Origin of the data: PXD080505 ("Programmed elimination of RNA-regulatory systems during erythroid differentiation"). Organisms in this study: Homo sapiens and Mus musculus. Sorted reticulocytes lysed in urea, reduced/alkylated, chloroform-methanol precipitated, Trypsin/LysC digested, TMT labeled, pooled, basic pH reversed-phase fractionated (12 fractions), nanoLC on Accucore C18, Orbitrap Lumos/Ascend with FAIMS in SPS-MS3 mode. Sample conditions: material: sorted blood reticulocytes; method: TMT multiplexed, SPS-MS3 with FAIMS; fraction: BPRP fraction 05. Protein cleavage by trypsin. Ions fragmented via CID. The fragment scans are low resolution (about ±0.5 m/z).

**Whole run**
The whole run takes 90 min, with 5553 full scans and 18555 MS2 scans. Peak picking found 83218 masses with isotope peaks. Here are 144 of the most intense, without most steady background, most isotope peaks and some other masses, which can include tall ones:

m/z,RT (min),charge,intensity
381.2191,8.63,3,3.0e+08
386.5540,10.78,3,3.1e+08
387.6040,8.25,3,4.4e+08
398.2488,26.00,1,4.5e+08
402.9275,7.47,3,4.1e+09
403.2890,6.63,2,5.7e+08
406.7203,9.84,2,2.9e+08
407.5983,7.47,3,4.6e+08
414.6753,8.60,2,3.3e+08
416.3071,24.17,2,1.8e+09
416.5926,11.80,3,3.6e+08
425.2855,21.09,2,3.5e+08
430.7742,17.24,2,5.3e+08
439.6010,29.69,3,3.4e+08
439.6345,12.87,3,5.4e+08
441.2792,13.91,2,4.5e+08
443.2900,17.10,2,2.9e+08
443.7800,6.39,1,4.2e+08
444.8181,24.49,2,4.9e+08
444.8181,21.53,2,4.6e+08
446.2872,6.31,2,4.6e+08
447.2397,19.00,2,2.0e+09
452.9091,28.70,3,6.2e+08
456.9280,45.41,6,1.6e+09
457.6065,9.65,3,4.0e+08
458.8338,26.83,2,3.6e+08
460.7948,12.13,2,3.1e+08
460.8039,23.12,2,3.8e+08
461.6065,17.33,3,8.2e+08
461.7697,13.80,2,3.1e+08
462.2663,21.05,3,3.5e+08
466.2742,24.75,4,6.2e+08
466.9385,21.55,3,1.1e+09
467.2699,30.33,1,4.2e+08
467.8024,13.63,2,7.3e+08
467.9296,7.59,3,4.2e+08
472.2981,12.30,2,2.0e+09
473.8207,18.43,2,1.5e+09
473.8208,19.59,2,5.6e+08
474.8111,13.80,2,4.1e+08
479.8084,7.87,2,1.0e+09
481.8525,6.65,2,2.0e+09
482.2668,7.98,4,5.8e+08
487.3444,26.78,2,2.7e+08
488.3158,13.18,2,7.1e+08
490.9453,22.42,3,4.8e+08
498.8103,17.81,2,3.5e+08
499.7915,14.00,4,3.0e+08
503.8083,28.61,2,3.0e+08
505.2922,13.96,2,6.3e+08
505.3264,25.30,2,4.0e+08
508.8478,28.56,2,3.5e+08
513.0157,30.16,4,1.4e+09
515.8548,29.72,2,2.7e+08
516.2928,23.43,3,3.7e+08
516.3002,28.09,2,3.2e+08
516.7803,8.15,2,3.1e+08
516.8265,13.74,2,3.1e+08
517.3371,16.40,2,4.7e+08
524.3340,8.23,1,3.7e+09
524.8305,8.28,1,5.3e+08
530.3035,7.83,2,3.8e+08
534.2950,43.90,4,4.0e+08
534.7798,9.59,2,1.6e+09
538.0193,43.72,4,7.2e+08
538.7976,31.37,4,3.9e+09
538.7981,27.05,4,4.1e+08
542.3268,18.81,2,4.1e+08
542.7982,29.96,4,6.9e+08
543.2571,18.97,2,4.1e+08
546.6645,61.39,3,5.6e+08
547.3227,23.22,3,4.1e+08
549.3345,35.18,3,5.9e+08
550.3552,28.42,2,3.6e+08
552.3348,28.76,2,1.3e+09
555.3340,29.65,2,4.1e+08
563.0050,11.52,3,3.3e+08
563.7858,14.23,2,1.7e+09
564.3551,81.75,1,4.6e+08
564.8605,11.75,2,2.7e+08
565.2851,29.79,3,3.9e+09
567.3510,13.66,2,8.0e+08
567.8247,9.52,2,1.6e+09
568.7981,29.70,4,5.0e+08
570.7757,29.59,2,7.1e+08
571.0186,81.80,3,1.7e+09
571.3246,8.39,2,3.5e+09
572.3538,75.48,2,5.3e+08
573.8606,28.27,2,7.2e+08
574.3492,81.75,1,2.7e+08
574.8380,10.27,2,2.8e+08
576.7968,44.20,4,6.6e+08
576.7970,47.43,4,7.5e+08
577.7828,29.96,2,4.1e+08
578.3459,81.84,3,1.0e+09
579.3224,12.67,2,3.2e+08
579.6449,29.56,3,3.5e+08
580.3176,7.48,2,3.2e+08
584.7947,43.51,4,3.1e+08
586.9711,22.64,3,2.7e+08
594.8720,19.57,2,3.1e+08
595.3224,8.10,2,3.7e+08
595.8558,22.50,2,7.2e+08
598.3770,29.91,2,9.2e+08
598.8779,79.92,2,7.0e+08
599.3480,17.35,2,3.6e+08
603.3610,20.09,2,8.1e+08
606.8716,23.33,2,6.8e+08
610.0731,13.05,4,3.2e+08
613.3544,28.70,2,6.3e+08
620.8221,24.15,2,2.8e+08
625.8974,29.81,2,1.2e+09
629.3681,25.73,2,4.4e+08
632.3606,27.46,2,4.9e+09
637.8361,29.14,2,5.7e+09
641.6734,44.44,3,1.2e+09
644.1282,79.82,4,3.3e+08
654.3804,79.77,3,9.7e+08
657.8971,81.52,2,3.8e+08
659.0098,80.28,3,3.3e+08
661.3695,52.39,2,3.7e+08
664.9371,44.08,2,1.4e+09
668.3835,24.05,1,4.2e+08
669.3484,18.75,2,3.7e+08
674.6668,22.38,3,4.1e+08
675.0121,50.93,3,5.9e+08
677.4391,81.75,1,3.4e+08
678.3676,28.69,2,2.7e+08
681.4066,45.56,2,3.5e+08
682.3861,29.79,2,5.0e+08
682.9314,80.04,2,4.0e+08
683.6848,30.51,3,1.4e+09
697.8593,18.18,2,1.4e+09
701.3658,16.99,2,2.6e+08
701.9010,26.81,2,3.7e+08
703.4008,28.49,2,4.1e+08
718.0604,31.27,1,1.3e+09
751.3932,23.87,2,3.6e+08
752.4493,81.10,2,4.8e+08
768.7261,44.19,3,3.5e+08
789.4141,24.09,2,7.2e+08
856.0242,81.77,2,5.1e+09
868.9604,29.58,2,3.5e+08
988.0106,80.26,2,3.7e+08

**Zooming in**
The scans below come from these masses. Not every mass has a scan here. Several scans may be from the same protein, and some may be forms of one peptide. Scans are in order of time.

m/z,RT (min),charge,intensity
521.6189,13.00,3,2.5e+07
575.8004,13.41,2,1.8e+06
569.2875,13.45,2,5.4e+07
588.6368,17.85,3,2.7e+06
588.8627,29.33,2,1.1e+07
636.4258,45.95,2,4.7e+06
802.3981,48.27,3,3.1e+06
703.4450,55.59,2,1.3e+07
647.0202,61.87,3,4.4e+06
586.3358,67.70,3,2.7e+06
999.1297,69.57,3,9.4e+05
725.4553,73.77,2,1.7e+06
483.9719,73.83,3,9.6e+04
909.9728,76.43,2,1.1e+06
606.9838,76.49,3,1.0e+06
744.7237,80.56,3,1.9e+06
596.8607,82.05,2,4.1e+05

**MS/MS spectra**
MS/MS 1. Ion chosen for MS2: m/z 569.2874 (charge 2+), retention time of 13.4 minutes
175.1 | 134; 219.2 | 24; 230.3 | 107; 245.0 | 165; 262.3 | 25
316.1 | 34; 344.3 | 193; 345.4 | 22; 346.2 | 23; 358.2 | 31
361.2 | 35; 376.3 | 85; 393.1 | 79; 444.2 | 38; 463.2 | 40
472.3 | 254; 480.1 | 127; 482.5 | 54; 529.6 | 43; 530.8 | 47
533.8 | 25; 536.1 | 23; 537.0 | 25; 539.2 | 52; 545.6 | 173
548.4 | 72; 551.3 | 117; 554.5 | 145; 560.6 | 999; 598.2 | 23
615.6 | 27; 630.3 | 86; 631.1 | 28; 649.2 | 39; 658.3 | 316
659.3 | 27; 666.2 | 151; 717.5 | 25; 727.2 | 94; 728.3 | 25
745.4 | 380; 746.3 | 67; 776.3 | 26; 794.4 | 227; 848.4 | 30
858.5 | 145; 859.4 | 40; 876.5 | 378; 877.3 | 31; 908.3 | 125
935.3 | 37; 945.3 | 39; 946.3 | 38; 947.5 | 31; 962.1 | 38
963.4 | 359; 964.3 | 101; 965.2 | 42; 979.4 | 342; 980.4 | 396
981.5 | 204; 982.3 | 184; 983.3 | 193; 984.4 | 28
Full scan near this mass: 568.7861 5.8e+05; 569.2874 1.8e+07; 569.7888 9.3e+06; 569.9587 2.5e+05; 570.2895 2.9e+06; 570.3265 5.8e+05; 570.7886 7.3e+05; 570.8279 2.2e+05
What each peak is: parent-H2O(2+) = 560.6; b4 = 745.4; b5 = 876.5; b6 = 963.4; b3 = 658.3; b2 = 472.3; y6 = 794.4; b1 = 344.3; y2-NH3 = 245.0; y5 = 666.2; b5-H2O = 858.5; y1 = 175.1; y4 = 480.1; b6 isotope = 964.3; b4-H2O = 727.2; a3 = 630.3; y3-NH3 = 376.3; y3 = 393.1; b4 isotope = 746.3; y4-NH3 = 463.2; b6-H2O = 945.3; y5-NH3 = 649.2; a2 = 444.2; a1 = 316.1; b5 isotope = 877.3; a5 = 848.4; b3 isotope = 659.3; y6-H2O = 776.3; y2 = 262.3
Call: (tmt)-NQWSMSR, probability 99%
Protein: Exportin-7 (Xpo7, Q9EPK7)

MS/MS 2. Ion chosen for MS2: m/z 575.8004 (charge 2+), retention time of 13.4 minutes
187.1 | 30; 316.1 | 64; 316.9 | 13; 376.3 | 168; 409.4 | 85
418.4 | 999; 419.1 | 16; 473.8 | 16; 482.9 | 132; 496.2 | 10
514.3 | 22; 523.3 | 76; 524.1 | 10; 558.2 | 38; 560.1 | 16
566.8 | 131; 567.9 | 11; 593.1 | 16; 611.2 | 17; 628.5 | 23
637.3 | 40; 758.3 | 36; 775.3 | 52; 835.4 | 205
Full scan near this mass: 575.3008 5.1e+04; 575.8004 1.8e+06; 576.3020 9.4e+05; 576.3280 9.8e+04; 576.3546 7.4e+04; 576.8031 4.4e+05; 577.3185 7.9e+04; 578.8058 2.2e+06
What each peak is: y5(2+) = 418.4; y5 = 835.4; y1 = 376.3; y6(2+) = 482.9; parent-H2O(2+) = 566.8; y5-H2O(2+) = 409.4; y2 = 523.3; b3 = 316.1; b7 = 775.3; y3 = 637.3; b7-NH3 = 758.3; b2 = 187.1; b5 = 514.3; b6-NH3 = 611.2
Call: DAEPTNFK(tmt), probability 99%
Protein: Condensin complex subunit 2 (Ncaph, Q8C156)

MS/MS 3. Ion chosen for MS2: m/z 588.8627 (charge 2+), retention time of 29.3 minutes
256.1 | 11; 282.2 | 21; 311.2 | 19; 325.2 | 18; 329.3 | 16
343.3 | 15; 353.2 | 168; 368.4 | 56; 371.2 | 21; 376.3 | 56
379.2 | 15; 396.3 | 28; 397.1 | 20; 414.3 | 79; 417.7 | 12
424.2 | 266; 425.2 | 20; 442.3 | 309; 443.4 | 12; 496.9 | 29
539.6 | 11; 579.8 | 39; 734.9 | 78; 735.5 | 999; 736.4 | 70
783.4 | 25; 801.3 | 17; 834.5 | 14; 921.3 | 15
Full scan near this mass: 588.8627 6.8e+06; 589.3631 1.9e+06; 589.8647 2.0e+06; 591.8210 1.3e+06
What each peak is: y4 = 735.5; b5 = 442.3; b5-H2O = 424.2; a5 = 414.3; y4 isotope = 736.4; y4(2+) = 368.4; y1 = 376.3; parent-H2O(2+) = 579.8; y7(2+) = 496.9; b8-H2O = 783.4; b5-H2O isotope = 425.2; b4-H2O = 325.2; b5 isotope = 443.4; b3 = 256.1
Call: LAASVPYVK(tmt), probability 99%
Protein: Exportin-7 (Xpo7, Q9EPK7)

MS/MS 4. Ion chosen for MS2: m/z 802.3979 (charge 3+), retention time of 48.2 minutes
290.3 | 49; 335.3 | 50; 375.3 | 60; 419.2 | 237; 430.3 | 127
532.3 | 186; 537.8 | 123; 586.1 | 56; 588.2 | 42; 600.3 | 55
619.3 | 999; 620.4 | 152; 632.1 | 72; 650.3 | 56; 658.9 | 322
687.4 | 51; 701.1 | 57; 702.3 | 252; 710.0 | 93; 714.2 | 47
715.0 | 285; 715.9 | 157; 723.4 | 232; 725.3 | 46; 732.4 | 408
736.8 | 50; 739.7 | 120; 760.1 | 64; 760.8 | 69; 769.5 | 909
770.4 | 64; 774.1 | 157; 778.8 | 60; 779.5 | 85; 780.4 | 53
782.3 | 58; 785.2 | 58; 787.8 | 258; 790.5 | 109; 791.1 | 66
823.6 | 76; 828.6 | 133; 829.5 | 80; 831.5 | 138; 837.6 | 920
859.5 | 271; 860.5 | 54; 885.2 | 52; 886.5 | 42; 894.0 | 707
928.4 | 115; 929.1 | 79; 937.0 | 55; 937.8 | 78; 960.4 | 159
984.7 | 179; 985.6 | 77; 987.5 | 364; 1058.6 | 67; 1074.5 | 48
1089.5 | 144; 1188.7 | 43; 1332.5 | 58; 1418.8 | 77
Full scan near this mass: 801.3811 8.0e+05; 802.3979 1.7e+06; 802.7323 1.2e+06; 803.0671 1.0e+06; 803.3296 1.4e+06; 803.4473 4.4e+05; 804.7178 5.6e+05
What each peak is: y5 = 619.3; b12(2+) = 837.6; b13(2+) = 894.0; y6 = 732.4; b6 = 987.5; b9(2+) = 658.9; b5 = 859.5; b11(2+) = 787.8; y3 = 419.2; b10(2+) = 723.4; y4 = 532.3; y8 = 960.4; y13(2+) = 774.1; y5 isotope = 620.4; y9 = 1089.5; y7 = 831.5; b12-H2O(2+) = 828.6; b5(2+) = 430.3; b7(2+) = 537.8; b14-H2O(2+) = 928.4; y12(2+) = 710.0; y14(2+) = 823.6; b16(2+) = 1058.6; b11-H2O(2+) = 778.8; y10-H2O(2+) = 600.3; b5 isotope = 860.5; y2 = 290.3; b7 = 1074.5; b8 = 1188.7
Call: (tmt)-ELC(cam)QVQSNQEEVISLEDR, probability 99%
Protein: Condensin complex subunit 2 (Ncaph, Q8C156)

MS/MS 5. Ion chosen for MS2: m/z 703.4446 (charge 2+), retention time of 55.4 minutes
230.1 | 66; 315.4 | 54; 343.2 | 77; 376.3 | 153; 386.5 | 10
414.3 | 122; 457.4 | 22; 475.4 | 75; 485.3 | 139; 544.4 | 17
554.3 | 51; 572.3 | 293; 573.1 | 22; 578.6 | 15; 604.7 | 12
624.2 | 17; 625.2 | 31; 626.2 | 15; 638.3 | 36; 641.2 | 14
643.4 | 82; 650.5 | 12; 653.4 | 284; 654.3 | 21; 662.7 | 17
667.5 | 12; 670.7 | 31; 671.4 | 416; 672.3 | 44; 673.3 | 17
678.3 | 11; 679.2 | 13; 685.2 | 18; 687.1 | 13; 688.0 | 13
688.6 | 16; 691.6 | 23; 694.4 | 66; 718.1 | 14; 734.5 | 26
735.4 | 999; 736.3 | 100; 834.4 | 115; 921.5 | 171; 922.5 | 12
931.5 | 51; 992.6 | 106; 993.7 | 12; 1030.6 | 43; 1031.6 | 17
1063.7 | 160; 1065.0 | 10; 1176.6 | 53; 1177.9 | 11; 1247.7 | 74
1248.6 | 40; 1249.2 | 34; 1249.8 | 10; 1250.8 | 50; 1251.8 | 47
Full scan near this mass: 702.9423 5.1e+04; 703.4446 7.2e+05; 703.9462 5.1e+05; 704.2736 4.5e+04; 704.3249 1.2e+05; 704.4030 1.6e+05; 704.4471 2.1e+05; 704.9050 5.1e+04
Relative to scan 3, this peptide measures about 229.16 Da heavier. Shared peaks include that scan's y1 and y4. Moved by the same mass: that scan's b3 to 485.3, b5 to 671.4.
What each peak is: y4 = 735.4; b5 = 671.4; b4 = 572.3; b5-H2O = 653.4; y6 = 921.5; y8 = 1063.7; y1 = 376.3; b3 = 485.3; b2 = 414.3; y5 = 834.4; y7 = 992.6; y4 isotope = 736.3; a5 = 643.4; b1 = 343.2; y2 = 475.4; parent-H2O(2+) = 694.4; b4-H2O = 554.3; b7 = 931.5; b5 isotope = 672.3; b8 = 1030.6; y3 = 638.3; b4 isotope = 573.1; b5-H2O isotope = 654.3; b8 isotope = 1031.6; y7 isotope = 993.7; y6 isotope = 922.5
Call: (tmt)-LAASVPYVK(tmt), probability 99%
Protein: Exportin-7 (Xpo7, Q9EPK7)

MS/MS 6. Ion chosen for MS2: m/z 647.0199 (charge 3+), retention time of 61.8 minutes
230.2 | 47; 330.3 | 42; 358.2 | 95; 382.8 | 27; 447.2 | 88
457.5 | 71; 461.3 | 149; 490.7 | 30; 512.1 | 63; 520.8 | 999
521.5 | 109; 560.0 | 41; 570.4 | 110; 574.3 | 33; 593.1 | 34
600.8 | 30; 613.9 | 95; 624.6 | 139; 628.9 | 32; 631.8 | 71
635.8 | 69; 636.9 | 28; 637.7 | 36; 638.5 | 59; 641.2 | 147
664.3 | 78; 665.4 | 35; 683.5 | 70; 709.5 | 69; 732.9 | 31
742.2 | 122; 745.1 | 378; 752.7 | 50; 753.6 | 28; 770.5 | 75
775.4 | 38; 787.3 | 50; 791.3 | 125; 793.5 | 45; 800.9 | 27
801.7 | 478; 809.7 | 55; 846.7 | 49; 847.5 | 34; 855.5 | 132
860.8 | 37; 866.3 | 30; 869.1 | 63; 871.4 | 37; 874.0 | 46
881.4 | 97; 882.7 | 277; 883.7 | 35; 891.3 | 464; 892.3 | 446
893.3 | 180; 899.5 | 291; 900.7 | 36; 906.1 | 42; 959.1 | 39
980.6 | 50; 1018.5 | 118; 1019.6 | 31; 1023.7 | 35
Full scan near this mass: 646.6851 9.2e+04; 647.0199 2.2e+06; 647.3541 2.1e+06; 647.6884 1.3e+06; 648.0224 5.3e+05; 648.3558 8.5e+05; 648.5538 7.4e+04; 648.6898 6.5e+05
What each peak is: no assignments
Call: no reliable match

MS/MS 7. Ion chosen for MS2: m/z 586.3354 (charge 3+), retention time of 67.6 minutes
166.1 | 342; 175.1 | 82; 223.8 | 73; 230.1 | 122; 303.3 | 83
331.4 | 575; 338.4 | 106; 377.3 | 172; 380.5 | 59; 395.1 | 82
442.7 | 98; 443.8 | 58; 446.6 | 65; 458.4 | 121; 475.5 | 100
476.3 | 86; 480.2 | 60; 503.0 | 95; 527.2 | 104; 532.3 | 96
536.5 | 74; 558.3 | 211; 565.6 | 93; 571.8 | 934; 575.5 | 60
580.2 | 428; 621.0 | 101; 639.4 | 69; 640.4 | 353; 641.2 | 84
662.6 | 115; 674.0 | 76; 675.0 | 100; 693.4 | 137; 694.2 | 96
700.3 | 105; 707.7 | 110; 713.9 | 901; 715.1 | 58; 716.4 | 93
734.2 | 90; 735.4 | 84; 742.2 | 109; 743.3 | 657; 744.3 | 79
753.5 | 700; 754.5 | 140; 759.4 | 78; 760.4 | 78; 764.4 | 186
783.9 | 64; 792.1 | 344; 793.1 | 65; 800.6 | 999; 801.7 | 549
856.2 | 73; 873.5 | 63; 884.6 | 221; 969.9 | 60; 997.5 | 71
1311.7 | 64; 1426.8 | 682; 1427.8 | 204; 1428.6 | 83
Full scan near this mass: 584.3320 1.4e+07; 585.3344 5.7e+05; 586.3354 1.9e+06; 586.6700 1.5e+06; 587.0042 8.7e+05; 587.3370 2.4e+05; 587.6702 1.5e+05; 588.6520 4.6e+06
What each peak is: y12(2+) or b11(2+) = 713.9; b5 = 753.5; y12 or b11 = 1426.8; y6-NH3 = 743.3; y2 or b1 = 331.4; parent-H2O(3+) = 580.2; b4 = 640.4; b12(2+) = 792.1; y2(2+) or b1(2+) = 166.1; b6 = 884.6; y4-NH3 = 558.3; b5(2+) = 377.3; b5 isotope = 754.5; b3 = 527.2; b6(2+) = 442.7; y8(2+) = 503.0; y1 = 175.1; y6-NH3 isotope = 744.3; y6 = 760.4; y3(2+) = 223.8; b10 = 1311.7; y7 = 873.5; y4 = 575.5
Call: (tmt)-TPVLLMLGQEDRR, probability 99%
Protein: Acylamino-acid-releasing enzyme (Apeh, Q8R146)

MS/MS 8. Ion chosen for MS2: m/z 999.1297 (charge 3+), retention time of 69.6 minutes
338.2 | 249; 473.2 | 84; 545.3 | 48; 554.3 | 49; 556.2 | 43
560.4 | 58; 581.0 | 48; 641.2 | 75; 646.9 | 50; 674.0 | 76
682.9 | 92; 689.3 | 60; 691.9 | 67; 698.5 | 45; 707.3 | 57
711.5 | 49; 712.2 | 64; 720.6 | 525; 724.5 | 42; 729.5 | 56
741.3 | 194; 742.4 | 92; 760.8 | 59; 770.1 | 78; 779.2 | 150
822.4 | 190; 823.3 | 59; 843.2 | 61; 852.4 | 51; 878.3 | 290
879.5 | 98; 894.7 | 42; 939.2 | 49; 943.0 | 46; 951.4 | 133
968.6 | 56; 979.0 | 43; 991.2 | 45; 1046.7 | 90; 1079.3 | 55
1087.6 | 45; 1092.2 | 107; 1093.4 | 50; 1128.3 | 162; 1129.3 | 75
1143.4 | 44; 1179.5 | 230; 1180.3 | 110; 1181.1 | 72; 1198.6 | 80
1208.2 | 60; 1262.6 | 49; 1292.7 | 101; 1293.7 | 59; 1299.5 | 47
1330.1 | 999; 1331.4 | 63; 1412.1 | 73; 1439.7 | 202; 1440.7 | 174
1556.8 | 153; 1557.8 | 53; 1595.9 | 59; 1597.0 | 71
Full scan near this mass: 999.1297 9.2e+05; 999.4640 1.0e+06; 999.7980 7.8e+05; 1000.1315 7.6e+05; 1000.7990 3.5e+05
What each peak is: b22(2+) = 1330.1; y11(2+) or b12-H2O(2+) = 720.6; y6 = 878.3; y2 = 338.2; y9 = 1179.5; y11 = 1439.7; y5 = 741.3; b6 = 822.4; y11 isotope = 1440.7; b19(2+) = 1128.3; b13 = 1556.8; b13(2+) = 779.2; b7 = 951.4; y9 isotope = 1180.3; y8 = 1092.2; y10 = 1292.7; y6 isotope = 879.5; y5 isotope = 742.4; b3 = 473.2; b9 = 1198.6; y13 isotope = 1597.0; b20(2+) = 1208.2; b5-H2O = 689.3; y13 = 1595.9; y10 isotope = 1293.7; b6 isotope = 823.3; b4 = 560.4; b5 = 707.3; b12(2+) = 729.5; b13 isotope = 1557.8; b14(2+) = 852.4; y10(2+) = 646.9; y8 isotope = 1093.4; b10 = 1299.5; y16(2+) = 943.0; y18(2+) = 1087.6; y7 = 991.2
Call: (tmt)-TAASFDEC(cam)STTGVFLSTLHC(cam)QDYR, probability 99%
Protein: Condensin complex subunit 2 (Ncaph, Q8C156)

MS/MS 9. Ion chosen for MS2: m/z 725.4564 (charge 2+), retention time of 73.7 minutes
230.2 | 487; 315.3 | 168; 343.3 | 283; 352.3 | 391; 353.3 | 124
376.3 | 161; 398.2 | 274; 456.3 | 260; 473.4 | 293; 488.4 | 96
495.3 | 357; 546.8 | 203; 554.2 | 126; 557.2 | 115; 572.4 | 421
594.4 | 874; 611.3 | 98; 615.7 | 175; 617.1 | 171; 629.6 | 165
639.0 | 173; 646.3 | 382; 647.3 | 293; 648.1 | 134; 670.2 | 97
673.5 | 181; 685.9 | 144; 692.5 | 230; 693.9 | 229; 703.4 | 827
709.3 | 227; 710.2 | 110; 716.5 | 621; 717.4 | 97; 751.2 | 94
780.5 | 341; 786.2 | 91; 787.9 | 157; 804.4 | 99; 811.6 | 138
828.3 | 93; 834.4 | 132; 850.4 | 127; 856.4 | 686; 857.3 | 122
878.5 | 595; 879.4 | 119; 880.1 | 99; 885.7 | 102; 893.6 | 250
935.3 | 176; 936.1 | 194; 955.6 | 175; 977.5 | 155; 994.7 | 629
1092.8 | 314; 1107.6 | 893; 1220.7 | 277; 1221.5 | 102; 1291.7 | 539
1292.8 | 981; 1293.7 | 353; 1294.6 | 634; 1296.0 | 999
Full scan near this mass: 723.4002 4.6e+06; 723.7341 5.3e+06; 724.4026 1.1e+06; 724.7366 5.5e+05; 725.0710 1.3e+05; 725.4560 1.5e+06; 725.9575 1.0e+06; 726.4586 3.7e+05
What each peak is: y8 = 1107.6; y7 = 994.7; parent-H2O(2+) = 716.5; b6 = 878.5; y3 = 572.4; y5 = 780.5; y2 = 473.4; b1 = 343.3; b2 = 456.3; y6 = 893.6; a1 = 315.3; y1 = 376.3; b7 = 977.5; b6 isotope = 879.4; b3 = 557.2
Call: (tmt)-ILTLGEVPK(tmt) + a sodium ion in place of a proton (+21.982 Da) (site open), probability 90%
Protein: Exportin-7 (Xpo7, Q9EPK7)

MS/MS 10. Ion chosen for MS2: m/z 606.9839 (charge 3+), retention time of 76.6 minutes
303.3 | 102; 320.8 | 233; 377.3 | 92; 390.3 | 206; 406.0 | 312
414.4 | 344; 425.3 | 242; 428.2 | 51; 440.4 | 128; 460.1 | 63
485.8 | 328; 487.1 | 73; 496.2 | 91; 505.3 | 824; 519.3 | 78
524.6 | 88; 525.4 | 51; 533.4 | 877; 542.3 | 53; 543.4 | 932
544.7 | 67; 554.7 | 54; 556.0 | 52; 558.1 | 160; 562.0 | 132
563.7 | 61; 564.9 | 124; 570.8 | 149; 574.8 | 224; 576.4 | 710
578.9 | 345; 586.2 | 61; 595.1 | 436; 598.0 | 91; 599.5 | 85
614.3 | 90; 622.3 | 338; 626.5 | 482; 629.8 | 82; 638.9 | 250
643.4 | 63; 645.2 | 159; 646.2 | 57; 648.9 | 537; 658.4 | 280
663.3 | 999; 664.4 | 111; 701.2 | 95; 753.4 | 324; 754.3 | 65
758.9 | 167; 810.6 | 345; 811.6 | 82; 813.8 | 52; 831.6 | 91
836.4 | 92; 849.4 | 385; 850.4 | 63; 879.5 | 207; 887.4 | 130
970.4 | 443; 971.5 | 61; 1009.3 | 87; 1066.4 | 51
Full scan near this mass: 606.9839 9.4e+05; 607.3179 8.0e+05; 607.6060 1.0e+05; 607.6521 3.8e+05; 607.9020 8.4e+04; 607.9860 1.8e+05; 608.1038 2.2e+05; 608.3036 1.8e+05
What each peak is: y6 = 663.3; b3 = 543.4; y4 = 505.3; y5 = 576.4; b10-H2O(2+) = 648.9; b7 = 970.4; y7 = 849.4; b6 = 810.6; b8(2+) = 578.9; b9(2+) = 622.3; b7(2+) = 485.8; b5 = 753.4; y11(2+) = 638.9; y7(2+) = 425.3; y3 = 390.3; b12(2+) = 758.9; y6 isotope = 664.4; y2 = 303.3; b5(2+) = 377.3; y8 = 1009.3; y11-H2O(2+) = 629.8; b6 isotope = 811.6; b5 isotope = 754.3; y7 isotope = 850.4; b7 isotope = 971.5; y9 = 1066.4
Call: (tmt)-SLLPLGC(cam)WSADSQR, probability 99%
Protein: Acylamino-acid-releasing enzyme (Apeh, Q8R146)

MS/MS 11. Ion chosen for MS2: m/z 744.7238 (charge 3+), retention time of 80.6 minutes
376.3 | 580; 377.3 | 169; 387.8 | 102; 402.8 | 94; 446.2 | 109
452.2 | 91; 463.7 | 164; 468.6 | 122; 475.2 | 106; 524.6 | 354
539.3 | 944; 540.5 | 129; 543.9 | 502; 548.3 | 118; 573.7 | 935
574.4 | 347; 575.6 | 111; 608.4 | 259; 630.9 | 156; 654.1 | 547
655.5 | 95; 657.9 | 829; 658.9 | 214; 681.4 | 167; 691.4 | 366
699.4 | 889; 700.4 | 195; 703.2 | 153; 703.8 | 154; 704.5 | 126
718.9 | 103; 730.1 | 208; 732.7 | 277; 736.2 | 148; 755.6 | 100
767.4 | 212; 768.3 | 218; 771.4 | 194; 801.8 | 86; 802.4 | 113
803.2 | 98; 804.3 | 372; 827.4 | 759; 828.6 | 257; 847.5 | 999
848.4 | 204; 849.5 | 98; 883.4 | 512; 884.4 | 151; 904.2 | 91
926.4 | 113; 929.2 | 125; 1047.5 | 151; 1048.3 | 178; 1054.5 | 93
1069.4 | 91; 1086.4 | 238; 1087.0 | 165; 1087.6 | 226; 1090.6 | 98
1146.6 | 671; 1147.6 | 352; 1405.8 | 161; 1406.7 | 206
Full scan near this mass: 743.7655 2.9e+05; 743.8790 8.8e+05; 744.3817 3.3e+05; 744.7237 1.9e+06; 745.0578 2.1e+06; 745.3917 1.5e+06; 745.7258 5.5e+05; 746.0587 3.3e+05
What each peak is: b12(2+) = 847.5; y2 = 539.3; b8(2+) = 573.7; y3 = 699.4; y4 = 827.4; b8 = 1146.6; y1 = 376.3; b9(2+) = 654.1; y6(2+) = 543.9; b5 = 804.3; b4 = 691.4; b7(2+) = 524.6; b8 isotope = 1147.6; y4 isotope = 828.6; y6 = 1086.4; b11(2+) = 767.4; y3 isotope = 700.4; y10(2+) = 771.4; y3-H2O = 681.4; y5(2+) = 463.7; b10 = 1405.8; b10(2+) = 703.8; b7 = 1047.5; b13(2+) = 929.2; y5 = 926.4; b2-H2O = 446.2
Call: (tmt)-FSNILDQVC(cam)VQC(cam)YK(tmt), probability 99%
Protein: Terminal uridylyltransferase 7 (Tut7, Q5BLK4)

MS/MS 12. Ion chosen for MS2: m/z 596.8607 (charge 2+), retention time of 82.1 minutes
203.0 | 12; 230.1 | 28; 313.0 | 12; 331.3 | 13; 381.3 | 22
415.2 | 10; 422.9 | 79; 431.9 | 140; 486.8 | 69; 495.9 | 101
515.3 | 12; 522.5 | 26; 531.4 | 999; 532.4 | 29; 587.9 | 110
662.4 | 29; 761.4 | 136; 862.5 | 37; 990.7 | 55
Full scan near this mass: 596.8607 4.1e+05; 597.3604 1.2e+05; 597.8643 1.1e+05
What each peak is: y5 = 531.4; y4 or b6(2+) = 431.9; b5 or y7-H2O = 761.4; parent-H2O(2+) = 587.9; b7 = 990.7; b6 = 862.5; b4 = 662.4; y5 isotope = 532.4; y3 = 331.3; y2 = 203.0; b3 = 515.3; y4-NH3 = 415.2
Call: (tmt)-LATFVTQAL, probability 99%
Protein: Exportin-7 (Xpo7, Q9EPK7)

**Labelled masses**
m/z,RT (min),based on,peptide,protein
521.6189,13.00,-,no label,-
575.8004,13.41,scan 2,DAEPTNFK(tmt),Ncaph
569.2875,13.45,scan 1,(tmt)-NQWSMSR,Xpo7
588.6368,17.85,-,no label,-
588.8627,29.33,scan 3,LAASVPYVK(tmt),Xpo7
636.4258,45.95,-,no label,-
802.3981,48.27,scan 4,(tmt)-ELC(cam)QVQSNQEEVISLEDR,Ncaph
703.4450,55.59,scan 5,(tmt)-LAASVPYVK(tmt),Xpo7
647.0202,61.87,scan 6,no label,-
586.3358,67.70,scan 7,(tmt)-TPVLLMLGQEDRR,Apeh
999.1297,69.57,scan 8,(tmt)-TAASFDEC(cam)STTGVFLSTLHC(cam)QDYR,Ncaph
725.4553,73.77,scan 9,"(tmt)-ILTLGEVPK(tmt), carrying a sodium ion in place of a proton (+21.982 Da) at an undetermined site",Xpo7
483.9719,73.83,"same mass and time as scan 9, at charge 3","(tmt)-ILTLGEVPK(tmt) and a sodium ion in place of a proton (+21.982 Da), position not fixed by the fragments",Xpo7
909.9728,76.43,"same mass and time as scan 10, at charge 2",(tmt)-SLLPLGC(cam)WSADSQR,Apeh
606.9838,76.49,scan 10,(tmt)-SLLPLGC(cam)WSADSQR,Apeh
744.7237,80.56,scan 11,(tmt)-FSNILDQVC(cam)VQC(cam)YK(tmt),Tut7
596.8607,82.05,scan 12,(tmt)-LATFVTQAL,Xpo7

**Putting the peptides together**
- Scans 1, 3, 5, 9 and 12: 4 peptides of Exportin-7 (Xpo7, Q9EPK7). These scans cover residues 100-108, 387-395, 813-821 and 997-1003 of its 1087 residues.
- Scans 2, 4 and 8: 3 peptides of Condensin complex subunit 2 (Ncaph, Q8C156). These scans cover residues 140-147, 242-265 and 388-405 of its 731 residues.
- Scans 7 and 10: 2 peptides of Acylamino-acid-releasing enzyme (Apeh, Q8R146). These scans cover residues 362-375 and 665-677 of its 732 residues.